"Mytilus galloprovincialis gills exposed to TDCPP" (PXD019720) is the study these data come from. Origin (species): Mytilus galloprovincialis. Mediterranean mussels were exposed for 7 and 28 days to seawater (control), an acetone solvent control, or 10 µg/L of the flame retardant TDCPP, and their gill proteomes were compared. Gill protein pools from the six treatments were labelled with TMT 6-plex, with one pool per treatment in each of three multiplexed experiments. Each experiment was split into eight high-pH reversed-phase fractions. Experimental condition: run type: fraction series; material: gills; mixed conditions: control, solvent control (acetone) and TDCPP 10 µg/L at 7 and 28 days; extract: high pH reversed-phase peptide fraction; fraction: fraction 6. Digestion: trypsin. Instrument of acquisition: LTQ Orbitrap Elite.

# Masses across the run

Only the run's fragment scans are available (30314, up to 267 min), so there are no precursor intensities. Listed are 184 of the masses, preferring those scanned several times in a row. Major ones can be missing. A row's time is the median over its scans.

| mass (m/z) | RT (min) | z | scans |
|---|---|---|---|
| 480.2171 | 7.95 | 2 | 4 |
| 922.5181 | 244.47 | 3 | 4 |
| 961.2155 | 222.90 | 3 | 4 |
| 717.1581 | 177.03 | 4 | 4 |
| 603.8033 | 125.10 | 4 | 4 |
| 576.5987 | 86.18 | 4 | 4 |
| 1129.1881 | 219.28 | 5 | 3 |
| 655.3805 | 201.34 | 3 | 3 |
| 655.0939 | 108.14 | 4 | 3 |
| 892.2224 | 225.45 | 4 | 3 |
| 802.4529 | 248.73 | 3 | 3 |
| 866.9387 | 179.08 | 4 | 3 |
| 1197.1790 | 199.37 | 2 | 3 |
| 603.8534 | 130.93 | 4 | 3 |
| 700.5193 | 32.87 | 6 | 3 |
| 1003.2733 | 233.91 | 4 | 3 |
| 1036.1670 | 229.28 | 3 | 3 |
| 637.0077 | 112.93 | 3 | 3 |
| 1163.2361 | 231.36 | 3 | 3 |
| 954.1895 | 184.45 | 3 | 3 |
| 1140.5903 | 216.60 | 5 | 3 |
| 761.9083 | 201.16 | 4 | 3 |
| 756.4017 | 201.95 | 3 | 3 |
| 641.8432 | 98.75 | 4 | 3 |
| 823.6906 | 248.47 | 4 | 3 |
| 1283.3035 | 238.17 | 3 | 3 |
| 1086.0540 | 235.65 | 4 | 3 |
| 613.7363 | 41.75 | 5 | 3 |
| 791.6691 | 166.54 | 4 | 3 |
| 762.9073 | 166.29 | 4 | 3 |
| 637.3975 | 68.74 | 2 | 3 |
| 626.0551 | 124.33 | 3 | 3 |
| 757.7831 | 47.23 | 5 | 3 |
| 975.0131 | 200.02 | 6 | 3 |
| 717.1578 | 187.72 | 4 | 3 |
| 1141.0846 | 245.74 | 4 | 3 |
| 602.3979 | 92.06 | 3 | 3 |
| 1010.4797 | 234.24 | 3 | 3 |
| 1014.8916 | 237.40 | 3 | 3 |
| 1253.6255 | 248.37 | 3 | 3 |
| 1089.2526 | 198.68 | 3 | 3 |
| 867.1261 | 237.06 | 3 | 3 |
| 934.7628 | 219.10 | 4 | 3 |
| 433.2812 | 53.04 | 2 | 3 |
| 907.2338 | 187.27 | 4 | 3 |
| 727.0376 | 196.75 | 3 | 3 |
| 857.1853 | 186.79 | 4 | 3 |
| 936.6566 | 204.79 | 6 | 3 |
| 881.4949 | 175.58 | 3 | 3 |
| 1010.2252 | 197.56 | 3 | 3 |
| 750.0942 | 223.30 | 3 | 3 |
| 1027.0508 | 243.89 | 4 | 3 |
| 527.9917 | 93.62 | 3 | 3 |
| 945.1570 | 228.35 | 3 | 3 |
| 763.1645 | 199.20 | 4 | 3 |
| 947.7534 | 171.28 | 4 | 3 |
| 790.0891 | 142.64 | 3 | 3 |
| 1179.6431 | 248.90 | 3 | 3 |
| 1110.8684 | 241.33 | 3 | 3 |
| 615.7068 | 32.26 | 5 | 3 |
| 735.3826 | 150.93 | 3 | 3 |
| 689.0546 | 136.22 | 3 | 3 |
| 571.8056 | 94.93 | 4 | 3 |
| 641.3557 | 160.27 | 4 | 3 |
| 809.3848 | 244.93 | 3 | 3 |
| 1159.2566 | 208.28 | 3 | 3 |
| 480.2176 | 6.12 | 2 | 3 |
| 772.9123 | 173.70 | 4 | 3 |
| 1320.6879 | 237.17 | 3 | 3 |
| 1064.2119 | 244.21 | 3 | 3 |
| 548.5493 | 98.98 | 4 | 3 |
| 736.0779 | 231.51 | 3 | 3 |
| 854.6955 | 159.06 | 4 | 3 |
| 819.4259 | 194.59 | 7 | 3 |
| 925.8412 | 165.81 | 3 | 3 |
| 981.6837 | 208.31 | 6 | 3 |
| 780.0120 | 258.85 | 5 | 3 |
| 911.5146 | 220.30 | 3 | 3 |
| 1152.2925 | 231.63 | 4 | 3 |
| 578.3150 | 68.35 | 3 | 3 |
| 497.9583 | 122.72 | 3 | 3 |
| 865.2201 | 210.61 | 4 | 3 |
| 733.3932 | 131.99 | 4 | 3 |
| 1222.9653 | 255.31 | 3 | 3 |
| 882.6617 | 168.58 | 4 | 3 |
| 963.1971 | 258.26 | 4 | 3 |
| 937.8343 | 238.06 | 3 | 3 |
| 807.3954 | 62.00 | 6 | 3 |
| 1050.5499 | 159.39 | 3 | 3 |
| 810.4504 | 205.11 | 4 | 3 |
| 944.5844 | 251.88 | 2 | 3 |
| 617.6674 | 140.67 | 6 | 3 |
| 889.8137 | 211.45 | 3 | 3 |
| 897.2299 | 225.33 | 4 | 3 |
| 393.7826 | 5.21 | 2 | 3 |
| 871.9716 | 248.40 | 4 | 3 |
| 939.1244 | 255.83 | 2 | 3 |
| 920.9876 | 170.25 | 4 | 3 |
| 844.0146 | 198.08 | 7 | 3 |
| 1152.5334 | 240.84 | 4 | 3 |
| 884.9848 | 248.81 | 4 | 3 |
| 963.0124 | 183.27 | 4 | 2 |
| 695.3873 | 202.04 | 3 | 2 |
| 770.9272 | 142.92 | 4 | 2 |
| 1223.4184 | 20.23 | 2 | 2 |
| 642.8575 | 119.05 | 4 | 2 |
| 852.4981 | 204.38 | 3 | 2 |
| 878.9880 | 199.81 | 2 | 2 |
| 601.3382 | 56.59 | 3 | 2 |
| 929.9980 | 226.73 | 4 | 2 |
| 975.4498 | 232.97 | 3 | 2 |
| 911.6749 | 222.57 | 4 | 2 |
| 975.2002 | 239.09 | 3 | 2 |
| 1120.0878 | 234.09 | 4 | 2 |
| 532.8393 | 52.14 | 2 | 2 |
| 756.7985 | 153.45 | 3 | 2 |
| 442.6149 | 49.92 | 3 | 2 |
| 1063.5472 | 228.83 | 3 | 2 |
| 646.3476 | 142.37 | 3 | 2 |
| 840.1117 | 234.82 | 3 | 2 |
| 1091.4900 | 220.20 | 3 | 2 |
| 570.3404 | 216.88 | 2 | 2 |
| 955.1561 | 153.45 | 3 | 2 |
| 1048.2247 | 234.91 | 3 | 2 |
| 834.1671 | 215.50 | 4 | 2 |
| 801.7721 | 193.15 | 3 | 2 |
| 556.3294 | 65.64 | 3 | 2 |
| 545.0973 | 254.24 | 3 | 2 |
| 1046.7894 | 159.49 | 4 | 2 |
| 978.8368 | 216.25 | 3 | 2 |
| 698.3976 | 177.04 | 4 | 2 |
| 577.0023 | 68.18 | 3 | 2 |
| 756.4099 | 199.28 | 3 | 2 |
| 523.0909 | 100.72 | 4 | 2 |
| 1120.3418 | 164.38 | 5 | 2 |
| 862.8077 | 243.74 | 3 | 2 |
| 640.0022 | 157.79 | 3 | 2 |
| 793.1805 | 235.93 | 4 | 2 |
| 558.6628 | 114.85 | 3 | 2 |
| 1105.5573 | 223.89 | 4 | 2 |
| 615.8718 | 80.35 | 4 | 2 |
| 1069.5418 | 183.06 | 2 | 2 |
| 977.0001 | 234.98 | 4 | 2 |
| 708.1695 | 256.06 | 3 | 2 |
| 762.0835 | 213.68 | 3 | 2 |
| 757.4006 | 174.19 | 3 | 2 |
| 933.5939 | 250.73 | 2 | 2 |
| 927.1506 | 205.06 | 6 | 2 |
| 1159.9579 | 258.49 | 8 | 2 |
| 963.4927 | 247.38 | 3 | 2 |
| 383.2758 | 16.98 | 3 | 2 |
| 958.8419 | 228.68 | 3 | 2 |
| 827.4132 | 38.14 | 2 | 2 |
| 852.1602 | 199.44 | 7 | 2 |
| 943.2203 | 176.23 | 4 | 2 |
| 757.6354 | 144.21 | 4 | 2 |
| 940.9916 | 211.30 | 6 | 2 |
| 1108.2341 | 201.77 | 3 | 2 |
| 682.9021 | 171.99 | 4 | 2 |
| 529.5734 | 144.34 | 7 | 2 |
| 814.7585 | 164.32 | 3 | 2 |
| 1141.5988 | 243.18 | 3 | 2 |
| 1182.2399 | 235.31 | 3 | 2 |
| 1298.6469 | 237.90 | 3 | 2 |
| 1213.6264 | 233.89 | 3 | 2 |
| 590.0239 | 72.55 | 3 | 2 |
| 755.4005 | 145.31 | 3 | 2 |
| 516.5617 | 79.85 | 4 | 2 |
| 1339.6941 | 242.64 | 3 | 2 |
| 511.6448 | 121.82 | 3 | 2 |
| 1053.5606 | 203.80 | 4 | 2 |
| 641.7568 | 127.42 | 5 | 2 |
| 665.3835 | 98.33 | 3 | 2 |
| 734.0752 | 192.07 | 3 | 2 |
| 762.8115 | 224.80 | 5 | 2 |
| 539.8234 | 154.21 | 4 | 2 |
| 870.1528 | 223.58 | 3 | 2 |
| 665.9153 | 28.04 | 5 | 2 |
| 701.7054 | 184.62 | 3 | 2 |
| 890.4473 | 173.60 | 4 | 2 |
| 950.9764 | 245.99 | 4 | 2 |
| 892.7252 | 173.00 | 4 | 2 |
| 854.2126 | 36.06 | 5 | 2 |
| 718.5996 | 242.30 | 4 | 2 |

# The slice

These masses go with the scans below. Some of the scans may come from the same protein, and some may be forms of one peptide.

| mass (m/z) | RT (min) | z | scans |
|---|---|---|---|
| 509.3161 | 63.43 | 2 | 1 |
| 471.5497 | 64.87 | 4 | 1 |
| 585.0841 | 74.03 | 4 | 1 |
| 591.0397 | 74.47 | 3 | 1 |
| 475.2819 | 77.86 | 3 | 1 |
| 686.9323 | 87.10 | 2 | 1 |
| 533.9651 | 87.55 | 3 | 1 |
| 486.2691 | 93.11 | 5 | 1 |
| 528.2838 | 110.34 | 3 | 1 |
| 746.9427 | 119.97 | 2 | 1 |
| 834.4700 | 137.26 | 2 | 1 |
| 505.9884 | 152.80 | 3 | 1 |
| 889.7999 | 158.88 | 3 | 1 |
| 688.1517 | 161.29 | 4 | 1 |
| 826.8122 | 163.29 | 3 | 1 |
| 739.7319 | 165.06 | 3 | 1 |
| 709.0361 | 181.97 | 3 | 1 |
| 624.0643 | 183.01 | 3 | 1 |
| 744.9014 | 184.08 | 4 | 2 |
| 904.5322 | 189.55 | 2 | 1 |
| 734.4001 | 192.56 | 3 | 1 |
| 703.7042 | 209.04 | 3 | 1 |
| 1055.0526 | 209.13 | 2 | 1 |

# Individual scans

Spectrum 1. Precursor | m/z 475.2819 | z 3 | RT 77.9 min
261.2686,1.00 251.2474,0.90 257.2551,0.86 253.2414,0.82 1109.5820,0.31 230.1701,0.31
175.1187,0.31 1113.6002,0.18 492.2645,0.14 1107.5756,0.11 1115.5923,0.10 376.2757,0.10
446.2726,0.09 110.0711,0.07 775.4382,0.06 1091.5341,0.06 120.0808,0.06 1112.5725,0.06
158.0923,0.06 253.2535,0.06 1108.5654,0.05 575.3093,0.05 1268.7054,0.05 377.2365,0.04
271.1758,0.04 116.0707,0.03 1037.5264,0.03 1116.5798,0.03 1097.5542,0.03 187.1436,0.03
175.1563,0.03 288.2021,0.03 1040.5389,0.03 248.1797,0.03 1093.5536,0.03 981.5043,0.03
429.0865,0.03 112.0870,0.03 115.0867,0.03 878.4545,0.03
Marked peaks: 230.1701 is cleaved tag, 175.1187 is y1, 492.2645 is b2, 446.2726 is y4, 120.0808 is imm(F), 158.0923 is y1-NH3, 575.3093 is y5, 377.2365 is b1, 271.1758 is y2-NH3, 288.2021 is y2, 112.0870 is imm(R-NH3)
Potential peptides:
1. (+229.16)-FDK(+229.16)EGTLR (confidence 90%)

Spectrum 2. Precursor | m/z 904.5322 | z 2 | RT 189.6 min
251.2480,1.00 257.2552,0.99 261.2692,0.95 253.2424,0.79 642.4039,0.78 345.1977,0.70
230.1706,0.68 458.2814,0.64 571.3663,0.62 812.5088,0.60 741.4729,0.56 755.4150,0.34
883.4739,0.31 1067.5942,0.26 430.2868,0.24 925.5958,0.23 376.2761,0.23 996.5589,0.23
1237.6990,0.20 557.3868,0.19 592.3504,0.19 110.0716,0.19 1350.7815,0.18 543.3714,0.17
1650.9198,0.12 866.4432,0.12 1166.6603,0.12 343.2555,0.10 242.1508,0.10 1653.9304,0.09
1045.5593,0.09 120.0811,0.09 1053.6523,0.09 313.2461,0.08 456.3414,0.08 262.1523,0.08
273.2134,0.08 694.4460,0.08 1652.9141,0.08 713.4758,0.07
Marked peaks: 642.4039 is b4, 345.1977 is b1, 230.1706 is cleaved tag, 458.2814 is b2, 571.3663 is b3, 812.5088 is b6, 741.4729 is b5, 755.4150 is y4, 883.4739 is y5, 1067.5942 is y7, 430.2868 is a2, 925.5958 is b7, 376.2761 is y1, 996.5589 is y6, 1237.6990 is y9, 592.3504 is y3, 1350.7815 is y10, 543.3714 is a3, 866.4432 is y5-NH3, 1166.6603 is y8, 242.1508 is int(IQ), 1053.6523 is b8, 713.4758 is a5
Potential peptides:
1. (+229.16)-DLIAVAIQYSEK(+229.16) (confidence 99%)

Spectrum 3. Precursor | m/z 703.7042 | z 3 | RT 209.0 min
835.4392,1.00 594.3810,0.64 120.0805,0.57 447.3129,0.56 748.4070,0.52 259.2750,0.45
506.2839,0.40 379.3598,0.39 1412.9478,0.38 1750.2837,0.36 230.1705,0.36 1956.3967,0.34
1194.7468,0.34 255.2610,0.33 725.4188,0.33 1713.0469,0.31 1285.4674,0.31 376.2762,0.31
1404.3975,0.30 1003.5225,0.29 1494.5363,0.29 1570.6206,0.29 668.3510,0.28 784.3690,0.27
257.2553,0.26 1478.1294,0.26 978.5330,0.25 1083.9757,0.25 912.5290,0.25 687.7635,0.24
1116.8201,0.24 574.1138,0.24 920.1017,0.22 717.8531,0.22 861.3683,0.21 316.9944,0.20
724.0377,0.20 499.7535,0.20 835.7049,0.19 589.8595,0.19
Marked peaks: 835.4392 is b5, 594.3810 is y3, 120.0805 is imm(F), 447.3129 is y2, 748.4070 is b4, 506.2839 is b2, 230.1705 is cleaved tag, 725.4188 is y4, 376.2762 is y1, 1003.5225 is b7-H2O
Potential peptides:
1. (+229.16)-EFLESVSFSEMFAK(+229.16) (confidence 99%)

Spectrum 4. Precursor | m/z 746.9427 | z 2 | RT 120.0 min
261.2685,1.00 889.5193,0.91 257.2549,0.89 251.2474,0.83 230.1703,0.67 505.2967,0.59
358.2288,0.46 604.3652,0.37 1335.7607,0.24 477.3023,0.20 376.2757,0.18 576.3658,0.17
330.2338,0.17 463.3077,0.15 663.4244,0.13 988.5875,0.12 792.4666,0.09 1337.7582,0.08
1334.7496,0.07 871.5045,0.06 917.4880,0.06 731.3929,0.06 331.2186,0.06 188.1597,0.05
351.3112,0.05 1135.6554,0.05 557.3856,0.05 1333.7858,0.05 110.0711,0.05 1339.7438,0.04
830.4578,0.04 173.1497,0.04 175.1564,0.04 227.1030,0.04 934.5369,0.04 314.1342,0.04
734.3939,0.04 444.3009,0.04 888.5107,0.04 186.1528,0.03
Marked peaks: 889.5193 is y6, 230.1703 is cleaved tag, 505.2967 is b2, 358.2288 is b1, 604.3652 is b3, 477.3023 is a2, 376.2757 is y1, 576.3658 is a3, 330.2338 is a1, 463.3077 is y2, 663.4244 is y4, 988.5875 is y7, 792.4666 is y5, 871.5045 is y6-H2O, 917.4880 is b6, 1135.6554 is y8, 830.4578 is b5, 227.1030 is int(PE), 314.1342 is int(PES)
Potential peptides:
1. (+229.16)-QFVPESLSK(+229.16) (confidence 99%)

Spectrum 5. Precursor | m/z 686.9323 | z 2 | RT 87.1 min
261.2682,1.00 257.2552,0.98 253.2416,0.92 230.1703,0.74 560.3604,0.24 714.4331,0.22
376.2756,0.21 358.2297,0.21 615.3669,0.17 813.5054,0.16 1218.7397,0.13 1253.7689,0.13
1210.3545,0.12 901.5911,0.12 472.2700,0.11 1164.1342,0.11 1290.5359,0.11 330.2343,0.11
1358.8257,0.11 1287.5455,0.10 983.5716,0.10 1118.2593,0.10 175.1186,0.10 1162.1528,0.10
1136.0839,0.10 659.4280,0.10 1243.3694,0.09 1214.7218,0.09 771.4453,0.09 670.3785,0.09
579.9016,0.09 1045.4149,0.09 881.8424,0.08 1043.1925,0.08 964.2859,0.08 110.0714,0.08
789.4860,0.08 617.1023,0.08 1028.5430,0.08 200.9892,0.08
Marked peaks: 230.1703 is cleaved tag, 560.3604 is y3, 714.4331 is b5, 376.2756 is y1, 358.2297 is b1, 615.3669 is b4, 813.5054 is b6, 330.2343 is a1, 659.4280 is y4
Potential peptides:
1. (+229.16)-QASVVVPSK(+229.16) (confidence 98%)

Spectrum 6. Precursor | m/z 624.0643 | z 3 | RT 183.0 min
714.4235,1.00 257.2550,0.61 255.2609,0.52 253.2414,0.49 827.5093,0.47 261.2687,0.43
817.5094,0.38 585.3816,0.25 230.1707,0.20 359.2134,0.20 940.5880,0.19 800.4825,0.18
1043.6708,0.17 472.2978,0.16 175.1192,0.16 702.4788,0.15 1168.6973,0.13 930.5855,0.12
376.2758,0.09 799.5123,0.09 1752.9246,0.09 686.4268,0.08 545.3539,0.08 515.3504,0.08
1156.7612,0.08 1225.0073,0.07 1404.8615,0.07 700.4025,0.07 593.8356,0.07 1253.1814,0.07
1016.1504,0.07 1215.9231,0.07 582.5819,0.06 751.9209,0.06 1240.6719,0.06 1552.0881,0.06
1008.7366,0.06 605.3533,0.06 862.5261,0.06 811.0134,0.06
Marked peaks: 714.4235 is b4, 827.5093 is b5, 817.5094 is y5, 585.3816 is b3, 230.1707 is cleaved tag, 359.2134 is b1, 940.5880 is b6, 800.4825 is y5-NH3, 1043.6708 is y7, 472.2978 is b2, 175.1192 is y1, 702.4788 is y4, 1168.6973 is b8, 930.5855 is y6, 799.5123 is a5, 686.4268 is a4, 515.3504 is y2-NH3, 1156.7612 is y8
Potential peptides:
1. (+229.16)-EILEILIN(+0.98)GLK(+229.16)R (confidence 99%)

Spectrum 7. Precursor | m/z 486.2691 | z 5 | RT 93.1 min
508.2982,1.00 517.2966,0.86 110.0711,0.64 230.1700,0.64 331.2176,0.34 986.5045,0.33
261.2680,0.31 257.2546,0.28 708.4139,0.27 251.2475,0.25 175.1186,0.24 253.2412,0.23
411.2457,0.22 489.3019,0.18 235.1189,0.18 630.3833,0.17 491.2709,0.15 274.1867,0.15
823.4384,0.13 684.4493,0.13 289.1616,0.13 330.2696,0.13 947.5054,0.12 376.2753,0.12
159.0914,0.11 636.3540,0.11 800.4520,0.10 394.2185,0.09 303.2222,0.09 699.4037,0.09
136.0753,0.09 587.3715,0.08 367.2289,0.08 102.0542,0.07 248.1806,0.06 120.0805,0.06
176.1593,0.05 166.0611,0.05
Marked peaks: 508.2982 is y4, 517.2966 is b2, 110.0711 is imm(H), 230.1700 is cleaved tag, 331.2176 is b1, 986.5045 is y8, 708.4139 is y6, 175.1186 is y1, 411.2457 is y3, 489.3019 is a2, 235.1189 is int(PH), 630.3833 is b3, 491.2709 is y4-NH3, 274.1867 is y2, 823.4384 is y7, 947.5054 is b6, 159.0914 is imm(W), 636.3540 is int(K(+229.16)YD), 800.4520 is b5-H2O, 394.2185 is y3-NH3, 303.2222 is a1, 699.4037 is b4-H2O, 136.0753 is imm(Y), 102.0542 is imm(E)
Potential peptides:
1. (+229.16)-TWISTEHK(+229.16)YDTVPHVR (confidence 99%)

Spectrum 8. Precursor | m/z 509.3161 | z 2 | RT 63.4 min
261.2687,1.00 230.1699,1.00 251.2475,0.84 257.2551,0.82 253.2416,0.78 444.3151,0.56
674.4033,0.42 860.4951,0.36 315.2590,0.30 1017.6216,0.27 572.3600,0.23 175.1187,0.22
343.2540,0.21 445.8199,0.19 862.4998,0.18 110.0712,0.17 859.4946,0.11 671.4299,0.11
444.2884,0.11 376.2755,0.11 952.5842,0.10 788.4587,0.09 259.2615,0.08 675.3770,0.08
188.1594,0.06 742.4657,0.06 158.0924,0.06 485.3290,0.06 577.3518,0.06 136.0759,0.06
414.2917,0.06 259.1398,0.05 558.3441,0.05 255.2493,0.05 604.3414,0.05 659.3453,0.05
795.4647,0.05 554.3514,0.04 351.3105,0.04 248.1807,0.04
Marked peaks: 230.1699 is cleaved tag, 315.2590 is a1, 1017.6216 is parent, 572.3600 is b4, 175.1187 is y1, 343.2540 is b1, 671.4299 is b5, 675.3770 is y7, 742.4657 is b6, 158.0924 is y1-NH3, 485.3290 is b3, 414.2917 is b2, 259.1398 is y2-NH3, 604.3414 is y6, 554.3514 is b4-H2O
Potential peptides:
1. (+229.16)-LAASVATR (confidence 99%)

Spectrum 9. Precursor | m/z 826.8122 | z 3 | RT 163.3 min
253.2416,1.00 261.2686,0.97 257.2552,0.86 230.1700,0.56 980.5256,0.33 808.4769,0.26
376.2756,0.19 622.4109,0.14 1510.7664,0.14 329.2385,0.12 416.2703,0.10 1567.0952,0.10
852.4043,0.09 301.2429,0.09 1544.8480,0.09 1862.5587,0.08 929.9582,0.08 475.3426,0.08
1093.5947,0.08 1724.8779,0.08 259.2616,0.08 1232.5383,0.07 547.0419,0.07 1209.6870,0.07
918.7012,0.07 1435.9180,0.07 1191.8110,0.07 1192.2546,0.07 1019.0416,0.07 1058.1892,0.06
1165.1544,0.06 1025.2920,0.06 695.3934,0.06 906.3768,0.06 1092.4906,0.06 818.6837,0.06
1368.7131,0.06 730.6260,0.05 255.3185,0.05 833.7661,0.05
Marked peaks: 230.1700 is cleaved tag, 980.5256 is y7, 808.4769 is y5, 376.2756 is y1, 622.4109 is y3, 329.2385 is b1, 416.2703 is b2, 301.2429 is a1, 475.3426 is y2
Potential peptides:
1. (+229.16)-VSPK(+229.16)VWETLGDGEFVK(+229.16) (confidence 99%)

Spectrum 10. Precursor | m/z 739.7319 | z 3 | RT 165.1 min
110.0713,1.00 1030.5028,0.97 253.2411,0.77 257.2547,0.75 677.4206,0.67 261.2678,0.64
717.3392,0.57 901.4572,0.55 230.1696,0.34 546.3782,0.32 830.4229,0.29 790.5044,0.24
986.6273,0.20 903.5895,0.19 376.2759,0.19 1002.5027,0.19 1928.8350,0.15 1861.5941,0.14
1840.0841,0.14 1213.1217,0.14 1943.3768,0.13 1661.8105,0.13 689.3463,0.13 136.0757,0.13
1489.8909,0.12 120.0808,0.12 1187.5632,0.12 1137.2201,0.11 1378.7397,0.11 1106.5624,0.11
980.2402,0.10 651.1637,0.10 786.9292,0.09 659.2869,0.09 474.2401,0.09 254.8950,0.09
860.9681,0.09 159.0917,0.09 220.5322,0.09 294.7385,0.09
Marked peaks: 110.0713 is imm(H), 1030.5028 is b7, 677.4206 is y4, 717.3392 is b4, 901.4572 is b6, 230.1696 is cleaved tag, 546.3782 is y3, 830.4229 is b5, 790.5044 is y5, 986.6273 is y7-CH4SO, 903.5895 is y6, 376.2759 is y1, 1002.5027 is a7, 689.3463 is a4, 474.2401 is b2, 159.0917 is imm(W)
Potential peptides:
1. (+229.16)-DEGWLAEHM(+15.99)LIMGLK(+229.16) (confidence 99%)

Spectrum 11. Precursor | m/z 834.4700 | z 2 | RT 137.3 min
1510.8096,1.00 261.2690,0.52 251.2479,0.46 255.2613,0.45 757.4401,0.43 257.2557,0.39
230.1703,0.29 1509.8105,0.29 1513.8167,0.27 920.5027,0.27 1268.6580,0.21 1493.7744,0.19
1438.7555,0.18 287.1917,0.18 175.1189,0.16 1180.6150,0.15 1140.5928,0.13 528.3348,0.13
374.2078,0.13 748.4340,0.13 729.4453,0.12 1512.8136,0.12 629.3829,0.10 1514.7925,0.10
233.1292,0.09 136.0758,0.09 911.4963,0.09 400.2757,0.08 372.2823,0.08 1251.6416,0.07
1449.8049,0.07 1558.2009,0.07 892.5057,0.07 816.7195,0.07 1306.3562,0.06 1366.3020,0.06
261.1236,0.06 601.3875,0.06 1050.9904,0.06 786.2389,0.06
Marked peaks: 757.4401 is b5, 230.1703 is cleaved tag, 920.5027 is b6, 1268.6580 is y10, 287.1917 is b1, 175.1189 is y1, 1180.6150 is b8, 528.3348 is b3, 374.2078 is int(PYL), 748.4340 is y6, 729.4453 is a5, 629.3829 is b4, 136.0758 is imm(Y), 911.4963 is y7, 400.2757 is b2, 372.2823 is a2, 1251.6416 is y10-NH3, 892.5057 is a6, 601.3875 is a4
Potential peptides:
1. (+229.16)-GLQTQYPYLLSR (confidence 99%)

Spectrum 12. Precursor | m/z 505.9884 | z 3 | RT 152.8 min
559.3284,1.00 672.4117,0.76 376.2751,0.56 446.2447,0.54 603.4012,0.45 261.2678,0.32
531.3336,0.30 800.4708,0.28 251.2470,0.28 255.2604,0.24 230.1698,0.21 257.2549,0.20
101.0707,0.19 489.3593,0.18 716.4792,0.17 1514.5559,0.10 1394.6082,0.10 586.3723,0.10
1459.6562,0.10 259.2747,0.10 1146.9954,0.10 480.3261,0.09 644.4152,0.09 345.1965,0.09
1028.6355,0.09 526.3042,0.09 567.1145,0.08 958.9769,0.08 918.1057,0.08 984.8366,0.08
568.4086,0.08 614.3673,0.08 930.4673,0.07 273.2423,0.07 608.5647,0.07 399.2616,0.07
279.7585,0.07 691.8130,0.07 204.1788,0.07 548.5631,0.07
Marked peaks: 559.3284 is b3, 672.4117 is b4, 376.2751 is y1, 446.2447 is b2, 603.4012 is y3, 531.3336 is a3, 800.4708 is b5, 230.1698 is cleaved tag, 101.0707 is imm(Q), 489.3593 is y2, 716.4792 is y4, 586.3723 is y3-NH3, 644.4152 is a4, 345.1965 is b1
Potential peptides:
1. (+229.16)-DTILQLNLK(+229.16) (confidence 99%)

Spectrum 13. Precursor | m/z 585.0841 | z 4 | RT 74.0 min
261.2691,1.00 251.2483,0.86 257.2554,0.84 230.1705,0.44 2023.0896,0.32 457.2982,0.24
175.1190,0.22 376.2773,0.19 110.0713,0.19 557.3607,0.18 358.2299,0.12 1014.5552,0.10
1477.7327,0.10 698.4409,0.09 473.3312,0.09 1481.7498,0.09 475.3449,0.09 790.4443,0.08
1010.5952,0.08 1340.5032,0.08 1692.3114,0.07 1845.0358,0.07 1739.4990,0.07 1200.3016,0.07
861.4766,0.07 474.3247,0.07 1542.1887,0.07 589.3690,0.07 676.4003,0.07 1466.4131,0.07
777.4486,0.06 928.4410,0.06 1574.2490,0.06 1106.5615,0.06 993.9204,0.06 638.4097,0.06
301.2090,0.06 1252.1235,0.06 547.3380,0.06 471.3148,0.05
Marked peaks: 230.1705 is cleaved tag, 175.1190 is y1, 790.4443 is y7, 861.4766 is y8, 589.3690 is y5, 676.4003 is y6, 1106.5615 is y10
Potential peptides:
1. (+229.16)-K(+229.16)N(+0.98)GK(+229.16)DNMANSTITVR (confidence 85%)

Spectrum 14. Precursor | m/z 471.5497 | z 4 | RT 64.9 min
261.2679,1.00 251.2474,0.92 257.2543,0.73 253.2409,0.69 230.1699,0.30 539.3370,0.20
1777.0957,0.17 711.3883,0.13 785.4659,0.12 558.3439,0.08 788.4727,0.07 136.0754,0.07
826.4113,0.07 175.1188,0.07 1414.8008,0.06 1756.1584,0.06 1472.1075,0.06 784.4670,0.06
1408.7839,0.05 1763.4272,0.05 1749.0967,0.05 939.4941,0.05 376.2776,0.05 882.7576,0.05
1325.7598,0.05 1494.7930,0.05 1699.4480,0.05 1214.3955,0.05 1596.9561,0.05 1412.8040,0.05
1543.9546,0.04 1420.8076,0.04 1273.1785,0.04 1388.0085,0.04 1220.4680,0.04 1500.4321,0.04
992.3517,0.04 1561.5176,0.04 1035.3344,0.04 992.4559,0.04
Marked peaks: 230.1699 is cleaved tag, 539.3370 is y2, 711.3883 is y4, 136.0754 is imm(Y), 826.4113 is y5, 939.4941 is y6, 376.2776 is y1
Potential peptides:
1. (+229.16)-K(+229.16)K(+229.16)IDGDYK(+229.16) (confidence 90%)

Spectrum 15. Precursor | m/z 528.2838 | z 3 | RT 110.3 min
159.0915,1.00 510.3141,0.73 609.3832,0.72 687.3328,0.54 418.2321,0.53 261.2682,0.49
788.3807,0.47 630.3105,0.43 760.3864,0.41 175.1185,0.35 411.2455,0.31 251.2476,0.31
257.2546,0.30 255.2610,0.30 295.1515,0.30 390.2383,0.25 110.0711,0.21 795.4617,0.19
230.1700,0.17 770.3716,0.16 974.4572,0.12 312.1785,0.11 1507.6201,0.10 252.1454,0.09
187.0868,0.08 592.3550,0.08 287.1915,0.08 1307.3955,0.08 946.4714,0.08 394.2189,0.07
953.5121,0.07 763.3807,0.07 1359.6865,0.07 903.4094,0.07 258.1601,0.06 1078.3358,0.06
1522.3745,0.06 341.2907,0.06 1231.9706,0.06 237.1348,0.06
Marked peaks: 159.0915 is imm(W), 510.3141 is y4, 609.3832 is y5, 687.3328 is b5, 418.2321 is b2, 788.3807 is b6, 630.3105 is b4, 760.3864 is a6, 175.1185 is y1, 411.2455 is y3, 295.1515 is y2-NH3, 390.2383 is a2, 110.0711 is imm(H), 795.4617 is y6, 230.1700 is cleaved tag, 770.3716 is b6-H2O, 974.4572 is b7, 312.1785 is y2, 592.3550 is y5-NH3, 287.1915 is b1, 394.2189 is y3-NH3, 237.1348 is int(VH)
Potential peptides:
1. (+229.16)-GMPDGTWVVVHR (confidence 99%)

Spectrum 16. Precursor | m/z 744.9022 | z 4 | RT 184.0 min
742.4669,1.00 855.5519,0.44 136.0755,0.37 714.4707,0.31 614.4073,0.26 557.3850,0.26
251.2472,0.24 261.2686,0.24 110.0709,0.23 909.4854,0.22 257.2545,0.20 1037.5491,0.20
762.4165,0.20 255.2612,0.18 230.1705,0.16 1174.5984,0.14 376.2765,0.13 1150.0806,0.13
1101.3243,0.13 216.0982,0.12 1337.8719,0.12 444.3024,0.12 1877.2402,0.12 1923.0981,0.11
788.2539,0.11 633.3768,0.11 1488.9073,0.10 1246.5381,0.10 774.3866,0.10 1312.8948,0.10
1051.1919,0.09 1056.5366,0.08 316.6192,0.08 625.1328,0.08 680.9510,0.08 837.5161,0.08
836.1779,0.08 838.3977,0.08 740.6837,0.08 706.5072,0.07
Marked peaks: 742.4669 is b5, 855.5519 is b6, 136.0755 is imm(Y), 714.4707 is a5, 614.4073 is b4, 557.3850 is b3, 110.0709 is imm(H), 909.4854 is y5, 1037.5491 is y6, 762.4165 is y4, 230.1705 is cleaved tag, 1174.5984 is y7, 376.2765 is y1, 216.0982 is int(SQ), 444.3024 is b2, 633.3768 is y3
Potential peptides:
1. (+229.16)-TLIGQLYSQLNVDQHQFEQEK(+229.16) (confidence 99%)

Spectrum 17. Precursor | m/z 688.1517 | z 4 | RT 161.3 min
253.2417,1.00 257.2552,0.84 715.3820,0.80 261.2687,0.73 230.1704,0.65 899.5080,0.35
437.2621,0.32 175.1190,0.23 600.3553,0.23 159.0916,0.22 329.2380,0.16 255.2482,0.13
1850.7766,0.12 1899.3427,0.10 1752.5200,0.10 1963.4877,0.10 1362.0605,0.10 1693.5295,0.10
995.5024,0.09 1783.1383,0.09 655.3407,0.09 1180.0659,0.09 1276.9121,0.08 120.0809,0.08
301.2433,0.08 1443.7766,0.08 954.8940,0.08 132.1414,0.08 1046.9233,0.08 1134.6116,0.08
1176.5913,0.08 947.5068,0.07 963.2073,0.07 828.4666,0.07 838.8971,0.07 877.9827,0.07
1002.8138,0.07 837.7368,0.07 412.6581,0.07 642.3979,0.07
Marked peaks: 715.3820 is b5, 230.1704 is cleaved tag, 899.5080 is b7, 175.1190 is y1, 600.3553 is b4, 159.0916 is imm(W), 329.2380 is b1, 120.0809 is imm(F), 301.2433 is a1, 828.4666 is b6
Potential peptides:
1. (+229.16)-VVGDDIAWLK(+229.16)FDK(+229.16)EGTLR (confidence 90%)

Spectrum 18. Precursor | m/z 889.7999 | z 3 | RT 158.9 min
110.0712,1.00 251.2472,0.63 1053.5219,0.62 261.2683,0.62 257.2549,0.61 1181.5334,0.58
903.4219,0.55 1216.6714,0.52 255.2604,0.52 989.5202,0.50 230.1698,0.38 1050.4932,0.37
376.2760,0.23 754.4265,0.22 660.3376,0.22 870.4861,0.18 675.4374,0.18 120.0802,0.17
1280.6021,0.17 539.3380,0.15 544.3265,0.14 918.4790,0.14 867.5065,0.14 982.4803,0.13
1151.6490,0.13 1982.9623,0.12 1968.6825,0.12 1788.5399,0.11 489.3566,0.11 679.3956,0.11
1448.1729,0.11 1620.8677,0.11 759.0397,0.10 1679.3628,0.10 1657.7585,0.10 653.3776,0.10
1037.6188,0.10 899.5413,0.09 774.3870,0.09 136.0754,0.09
Marked peaks: 110.0712 is imm(H), 1053.5219 is y16-NH3²⁺, 1181.5334 is b8, 903.4219 is b6, 230.1698 is cleaved tag, 1050.4932 is b7, 376.2760 is y1, 754.4265 is y4, 660.3376 is b4, 120.0802 is imm(F), 1280.6021 is b9, 539.3380 is y2, 867.5065 is y5, 1151.6490 is y8, 653.3776 is y3, 1037.6188 is y7, 774.3870 is b5, 136.0754 is imm(Y)
Potential peptides:
1. (+229.16)-SDLDNEFMVVHNGIITNYK(+229.16) (confidence 99%)

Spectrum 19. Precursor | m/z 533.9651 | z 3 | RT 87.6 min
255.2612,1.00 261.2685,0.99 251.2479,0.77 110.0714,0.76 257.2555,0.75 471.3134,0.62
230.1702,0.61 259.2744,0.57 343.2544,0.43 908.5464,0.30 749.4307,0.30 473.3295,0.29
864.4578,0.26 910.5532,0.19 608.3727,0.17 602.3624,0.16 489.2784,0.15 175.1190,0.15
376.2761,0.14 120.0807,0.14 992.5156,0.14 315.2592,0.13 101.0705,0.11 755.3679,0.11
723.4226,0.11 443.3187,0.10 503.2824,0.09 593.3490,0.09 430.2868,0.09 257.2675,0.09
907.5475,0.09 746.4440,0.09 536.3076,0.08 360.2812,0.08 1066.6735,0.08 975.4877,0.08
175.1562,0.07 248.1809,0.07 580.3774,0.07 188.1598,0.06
Marked peaks: 110.0714 is imm(H), 471.3134 is b2, 230.1702 is cleaved tag, 343.2544 is b1, 749.4307 is y6, 864.4578 is y7, 608.3727 is b3, 602.3624 is y5, 489.2784 is y4, 175.1190 is y1, 120.0807 is imm(F), 992.5156 is y8, 315.2592 is a1, 101.0705 is imm(Q), 443.3187 is a2, 975.4877 is y8-NH3, 580.3774 is a3
Potential peptides:
1. (+229.16)-LQHQDFINTVR (confidence 99%)

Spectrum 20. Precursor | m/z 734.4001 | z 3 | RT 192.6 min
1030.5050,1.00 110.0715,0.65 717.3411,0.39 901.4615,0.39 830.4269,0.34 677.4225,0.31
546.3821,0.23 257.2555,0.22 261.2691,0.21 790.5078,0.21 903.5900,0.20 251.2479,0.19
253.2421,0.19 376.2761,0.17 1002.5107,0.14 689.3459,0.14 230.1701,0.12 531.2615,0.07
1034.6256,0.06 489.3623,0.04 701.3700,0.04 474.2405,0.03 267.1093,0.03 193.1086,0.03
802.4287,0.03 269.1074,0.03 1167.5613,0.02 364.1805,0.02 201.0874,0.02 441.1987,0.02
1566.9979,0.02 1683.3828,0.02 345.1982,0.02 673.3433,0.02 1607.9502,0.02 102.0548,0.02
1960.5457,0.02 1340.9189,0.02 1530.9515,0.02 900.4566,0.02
Relative to scan 10, this peptide measures about 16.00 Da lighter. Shared peaks include scan 10's b5, b6, b7, y1, y3, y4, y5 and y6.
Marked peaks: 1030.5050 is b7, 110.0715 is imm(H), 717.3411 is b4, 901.4615 is b6, 830.4269 is b5, 677.4225 is y4, 546.3821 is y3, 790.5078 is y5, 903.5900 is y6, 376.2761 is y1, 1002.5107 is a7, 689.3459 is a4, 230.1701 is cleaved tag, 531.2615 is b3, 1034.6256 is y7, 489.3623 is y2, 474.2405 is b2, 267.1093 is int(EH), 802.4287 is a5, 269.1074 is int(HM), 1167.5613 is b8, 201.0874 is int(AE), 345.1982 is b1, 102.0548 is imm(E)
Potential peptides:
1. (+229.16)-DEGWLAEHMLIMGLK(+229.16) (confidence 99%)

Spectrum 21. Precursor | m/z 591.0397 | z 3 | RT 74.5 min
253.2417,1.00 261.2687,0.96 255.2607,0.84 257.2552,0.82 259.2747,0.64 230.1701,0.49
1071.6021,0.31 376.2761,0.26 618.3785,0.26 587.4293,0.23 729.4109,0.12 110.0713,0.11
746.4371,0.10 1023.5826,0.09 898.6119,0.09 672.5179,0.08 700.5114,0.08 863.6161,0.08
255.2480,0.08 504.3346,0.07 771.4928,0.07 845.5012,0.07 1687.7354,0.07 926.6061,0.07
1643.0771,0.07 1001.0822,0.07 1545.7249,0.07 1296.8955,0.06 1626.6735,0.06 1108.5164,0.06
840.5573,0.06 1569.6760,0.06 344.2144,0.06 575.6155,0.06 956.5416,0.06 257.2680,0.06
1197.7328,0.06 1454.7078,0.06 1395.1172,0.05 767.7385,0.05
Marked peaks: 230.1701 is cleaved tag, 1071.6021 is y7, 376.2761 is y1, 618.3785 is y3, 587.4293 is b1, 729.4109 is y4-NH3, 746.4371 is y4, 898.6119 is a4, 672.5179 is a2, 700.5114 is b2, 504.3346 is y2, 845.5012 is y5, 926.6061 is b4, 956.5416 is y6-H2O
Potential peptides:
1. (+229.16)-K(+229.16)LPEVQNQK(+229.16) (confidence 99%)

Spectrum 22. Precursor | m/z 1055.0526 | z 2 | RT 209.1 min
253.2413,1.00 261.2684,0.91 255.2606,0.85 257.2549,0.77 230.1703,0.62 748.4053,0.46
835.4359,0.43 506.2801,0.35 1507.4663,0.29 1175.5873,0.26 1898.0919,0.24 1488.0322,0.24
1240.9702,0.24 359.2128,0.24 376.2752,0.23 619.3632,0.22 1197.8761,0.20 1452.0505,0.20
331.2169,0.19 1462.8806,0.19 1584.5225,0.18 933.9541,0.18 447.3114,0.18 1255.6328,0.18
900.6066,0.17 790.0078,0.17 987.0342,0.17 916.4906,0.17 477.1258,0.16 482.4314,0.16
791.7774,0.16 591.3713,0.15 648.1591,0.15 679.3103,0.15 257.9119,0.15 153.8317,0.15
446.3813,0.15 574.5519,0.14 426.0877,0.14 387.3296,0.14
Same neutral mass as scan 3, at another charge and at about the same time. Recurring here: that scan's b2, b4, b5, y1 and y2.
Marked peaks: 230.1703 is cleaved tag, 748.4053 is b4, 835.4359 is b5, 506.2801 is b2, 1175.5873 is y8, 359.2128 is b1, 376.2752 is y1, 619.3632 is b3, 331.2169 is a1, 447.3114 is y2, 1255.6328 is b9, 916.4906 is b6-H2O, 591.3713 is a3
Potential peptides:
1. (+229.16)-EFLESVSFSEMFAK(+229.16) (confidence 99%)

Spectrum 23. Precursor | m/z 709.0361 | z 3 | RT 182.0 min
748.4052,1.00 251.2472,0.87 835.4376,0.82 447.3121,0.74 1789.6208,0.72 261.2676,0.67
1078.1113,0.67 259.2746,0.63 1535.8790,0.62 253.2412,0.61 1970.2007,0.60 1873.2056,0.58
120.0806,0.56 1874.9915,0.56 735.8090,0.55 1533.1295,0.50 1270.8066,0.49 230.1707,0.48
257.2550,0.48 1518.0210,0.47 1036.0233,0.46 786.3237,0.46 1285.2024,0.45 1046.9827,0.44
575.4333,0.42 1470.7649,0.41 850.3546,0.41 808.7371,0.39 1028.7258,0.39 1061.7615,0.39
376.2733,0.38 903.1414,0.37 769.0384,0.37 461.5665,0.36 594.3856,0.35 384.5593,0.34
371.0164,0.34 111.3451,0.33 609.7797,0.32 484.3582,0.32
Against scan 3, the neutral mass is about 16.00 Da heavier. The peaks in common include that scan's b4, b5, y1, y2 and y3.
Marked peaks: 748.4052 is b4, 835.4376 is b5, 447.3121 is y2, 120.0806 is imm(F), 230.1707 is cleaved tag, 376.2733 is y1, 594.3856 is y3
Potential peptides:
1. (+229.16)-EFLESVSFSEM(+15.99)FAK(+229.16) (confidence 90%)

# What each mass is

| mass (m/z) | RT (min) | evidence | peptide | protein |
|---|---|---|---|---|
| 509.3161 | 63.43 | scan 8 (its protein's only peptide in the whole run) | (+229.16)-LAASVATR | Dynein axonemal assembly factor 5 TPR repeats domain-containing protein (A0A8B6HS34) (rests on one peptide) |
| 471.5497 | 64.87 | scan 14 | (+229.16)-K(+229.16)K(+229.16)IDGDYK(+229.16) | Dolichyl-diphosphooligosaccharide--protein glycosyltransferase subunit 1 (A0A8B6DCU4) |
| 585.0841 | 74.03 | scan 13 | (+229.16)-K(+229.16)N(+0.98)GK(+229.16)DNMANSTITVR | Copine-3 (A0A8B6HA48) |
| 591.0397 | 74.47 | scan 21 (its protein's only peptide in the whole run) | (+229.16)-K(+229.16)LPEVQNQK(+229.16) | ALMS motif domain-containing protein (A0A8B6FYH3) (rests on one peptide) |
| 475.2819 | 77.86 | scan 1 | (+229.16)-FDK(+229.16)EGTLR | phosphoenolpyruvate carboxykinase (GTP) (A0A8B6CG53) |
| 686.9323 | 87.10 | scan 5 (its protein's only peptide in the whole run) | (+229.16)-QASVVVPSK(+229.16) | Ras homolog gene family, member A (A0A8B6D9P2) (rests on one peptide) |
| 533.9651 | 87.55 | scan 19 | (+229.16)-LQHQDFINTVR | C2HC/C3H-type domain-containing protein (A0A8B6FIL2) |
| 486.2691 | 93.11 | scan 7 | (+229.16)-TWISTEHK(+229.16)YDTVPHVR | phosphoenolpyruvate carboxykinase (GTP) (A0A8B6CG53) |
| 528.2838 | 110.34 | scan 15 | (+229.16)-GMPDGTWVVVHR | Copine-3 (A0A8B6HA48) |
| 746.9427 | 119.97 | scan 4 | (+229.16)-QFVPESLSK(+229.16) | C2HC/C3H-type domain-containing protein (A0A8B6FIL2) |
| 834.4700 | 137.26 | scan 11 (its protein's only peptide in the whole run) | (+229.16)-GLQTQYPYLLSR | (S)-3-amino-2-methylpropionate transaminase (A0A8B6DME3) (rests on one peptide) |
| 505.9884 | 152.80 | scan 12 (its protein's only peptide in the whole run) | (+229.16)-DTILQLNLK(+229.16) | Guanine nucleotide-binding protein subunit alpha (A0A8B6GHF9) (rests on one peptide) |
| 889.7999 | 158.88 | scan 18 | (+229.16)-SDLDNEFMVVHNGIITNYK(+229.16) | glutamine--fructose-6-phosphate transaminase (isomerizing) (A0A8B6ETS8) |
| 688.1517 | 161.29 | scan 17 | (+229.16)-VVGDDIAWLK(+229.16)FDK(+229.16)EGTLR | phosphoenolpyruvate carboxykinase (GTP) (A0A8B6CG53) |
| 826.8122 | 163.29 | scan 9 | (+229.16)-VSPK(+229.16)VWETLGDGEFVK(+229.16) | phosphoenolpyruvate carboxykinase (GTP) (A0A8B6CG53) |
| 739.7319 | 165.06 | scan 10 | (+229.16)-DEGWLAEHM(+15.99)LIMGLK(+229.16) | phosphoenolpyruvate carboxykinase (GTP) (A0A8B6CG53) |
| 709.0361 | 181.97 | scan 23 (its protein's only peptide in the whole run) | (+229.16)-EFLESVSFSEM(+15.99)FAK(+229.16) | Calcium kinase dependent protein (A0A3R5UB71) (rests on one peptide) |
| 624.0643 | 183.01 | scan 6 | (+229.16)-EILEILIN(+0.98)GLK(+229.16)R | glutamine--fructose-6-phosphate transaminase (isomerizing) (A0A8B6ETS8) |
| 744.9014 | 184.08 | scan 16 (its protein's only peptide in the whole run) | (+229.16)-TLIGQLYSQLNVDQHQFEQEK(+229.16) | Calcium uniporter protein (A0A8B6EVC3) (rests on one peptide) |
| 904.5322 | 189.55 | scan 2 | (+229.16)-DLIAVAIQYSEK(+229.16) | Dolichyl-diphosphooligosaccharide--protein glycosyltransferase subunit 1 (A0A8B6DCU4) |
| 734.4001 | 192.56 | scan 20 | (+229.16)-DEGWLAEHMLIMGLK(+229.16) | phosphoenolpyruvate carboxykinase (GTP) (A0A8B6CG53) |
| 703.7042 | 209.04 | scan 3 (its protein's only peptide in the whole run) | (+229.16)-EFLESVSFSEMFAK(+229.16) | Calcium kinase dependent protein (A0A3R5UB71) (rests on one peptide) |
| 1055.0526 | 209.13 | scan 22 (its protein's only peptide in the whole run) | (+229.16)-EFLESVSFSEMFAK(+229.16) | Calcium kinase dependent protein (A0A3R5UB71) (rests on one peptide) |

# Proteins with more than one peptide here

- Scans 1, 7, 9, 10, 17 and 20: 5 peptides of phosphoenolpyruvate carboxykinase (GTP) (MGAL_10B018446, A0A8B6CG53). These scans cover residues 113-128, 198-213, 279-293 and 330-347 of its 646 residues.
- Scans 2 and 14: 2 peptides of Dolichyl-diphosphooligosaccharide--protein glycosyltransferase subunit 1 (MGAL_10B066712, A0A8B6DCU4). These scans cover residues 213-220 and 256-267 of its 303 residues.
- Scans 4 and 19: 2 peptides of C2HC/C3H-type domain-containing protein (MGAL_10B009777, A0A8B6FIL2). These scans cover residues 18-26 and 76-86 of its 413 residues.
- Scans 6 and 18: 2 peptides of glutamine--fructose-6-phosphate transaminase (isomerizing) (MGAL_10B057027, A0A8B6ETS8). These scans cover residues 26-37 and 117-135 of its 207 residues.
- Scans 13 and 15: 2 peptides of Copine-3 (MGAL_10B054994, A0A8B6HA48). These scans cover residues 121-135 and 173-184 of its 545 residues.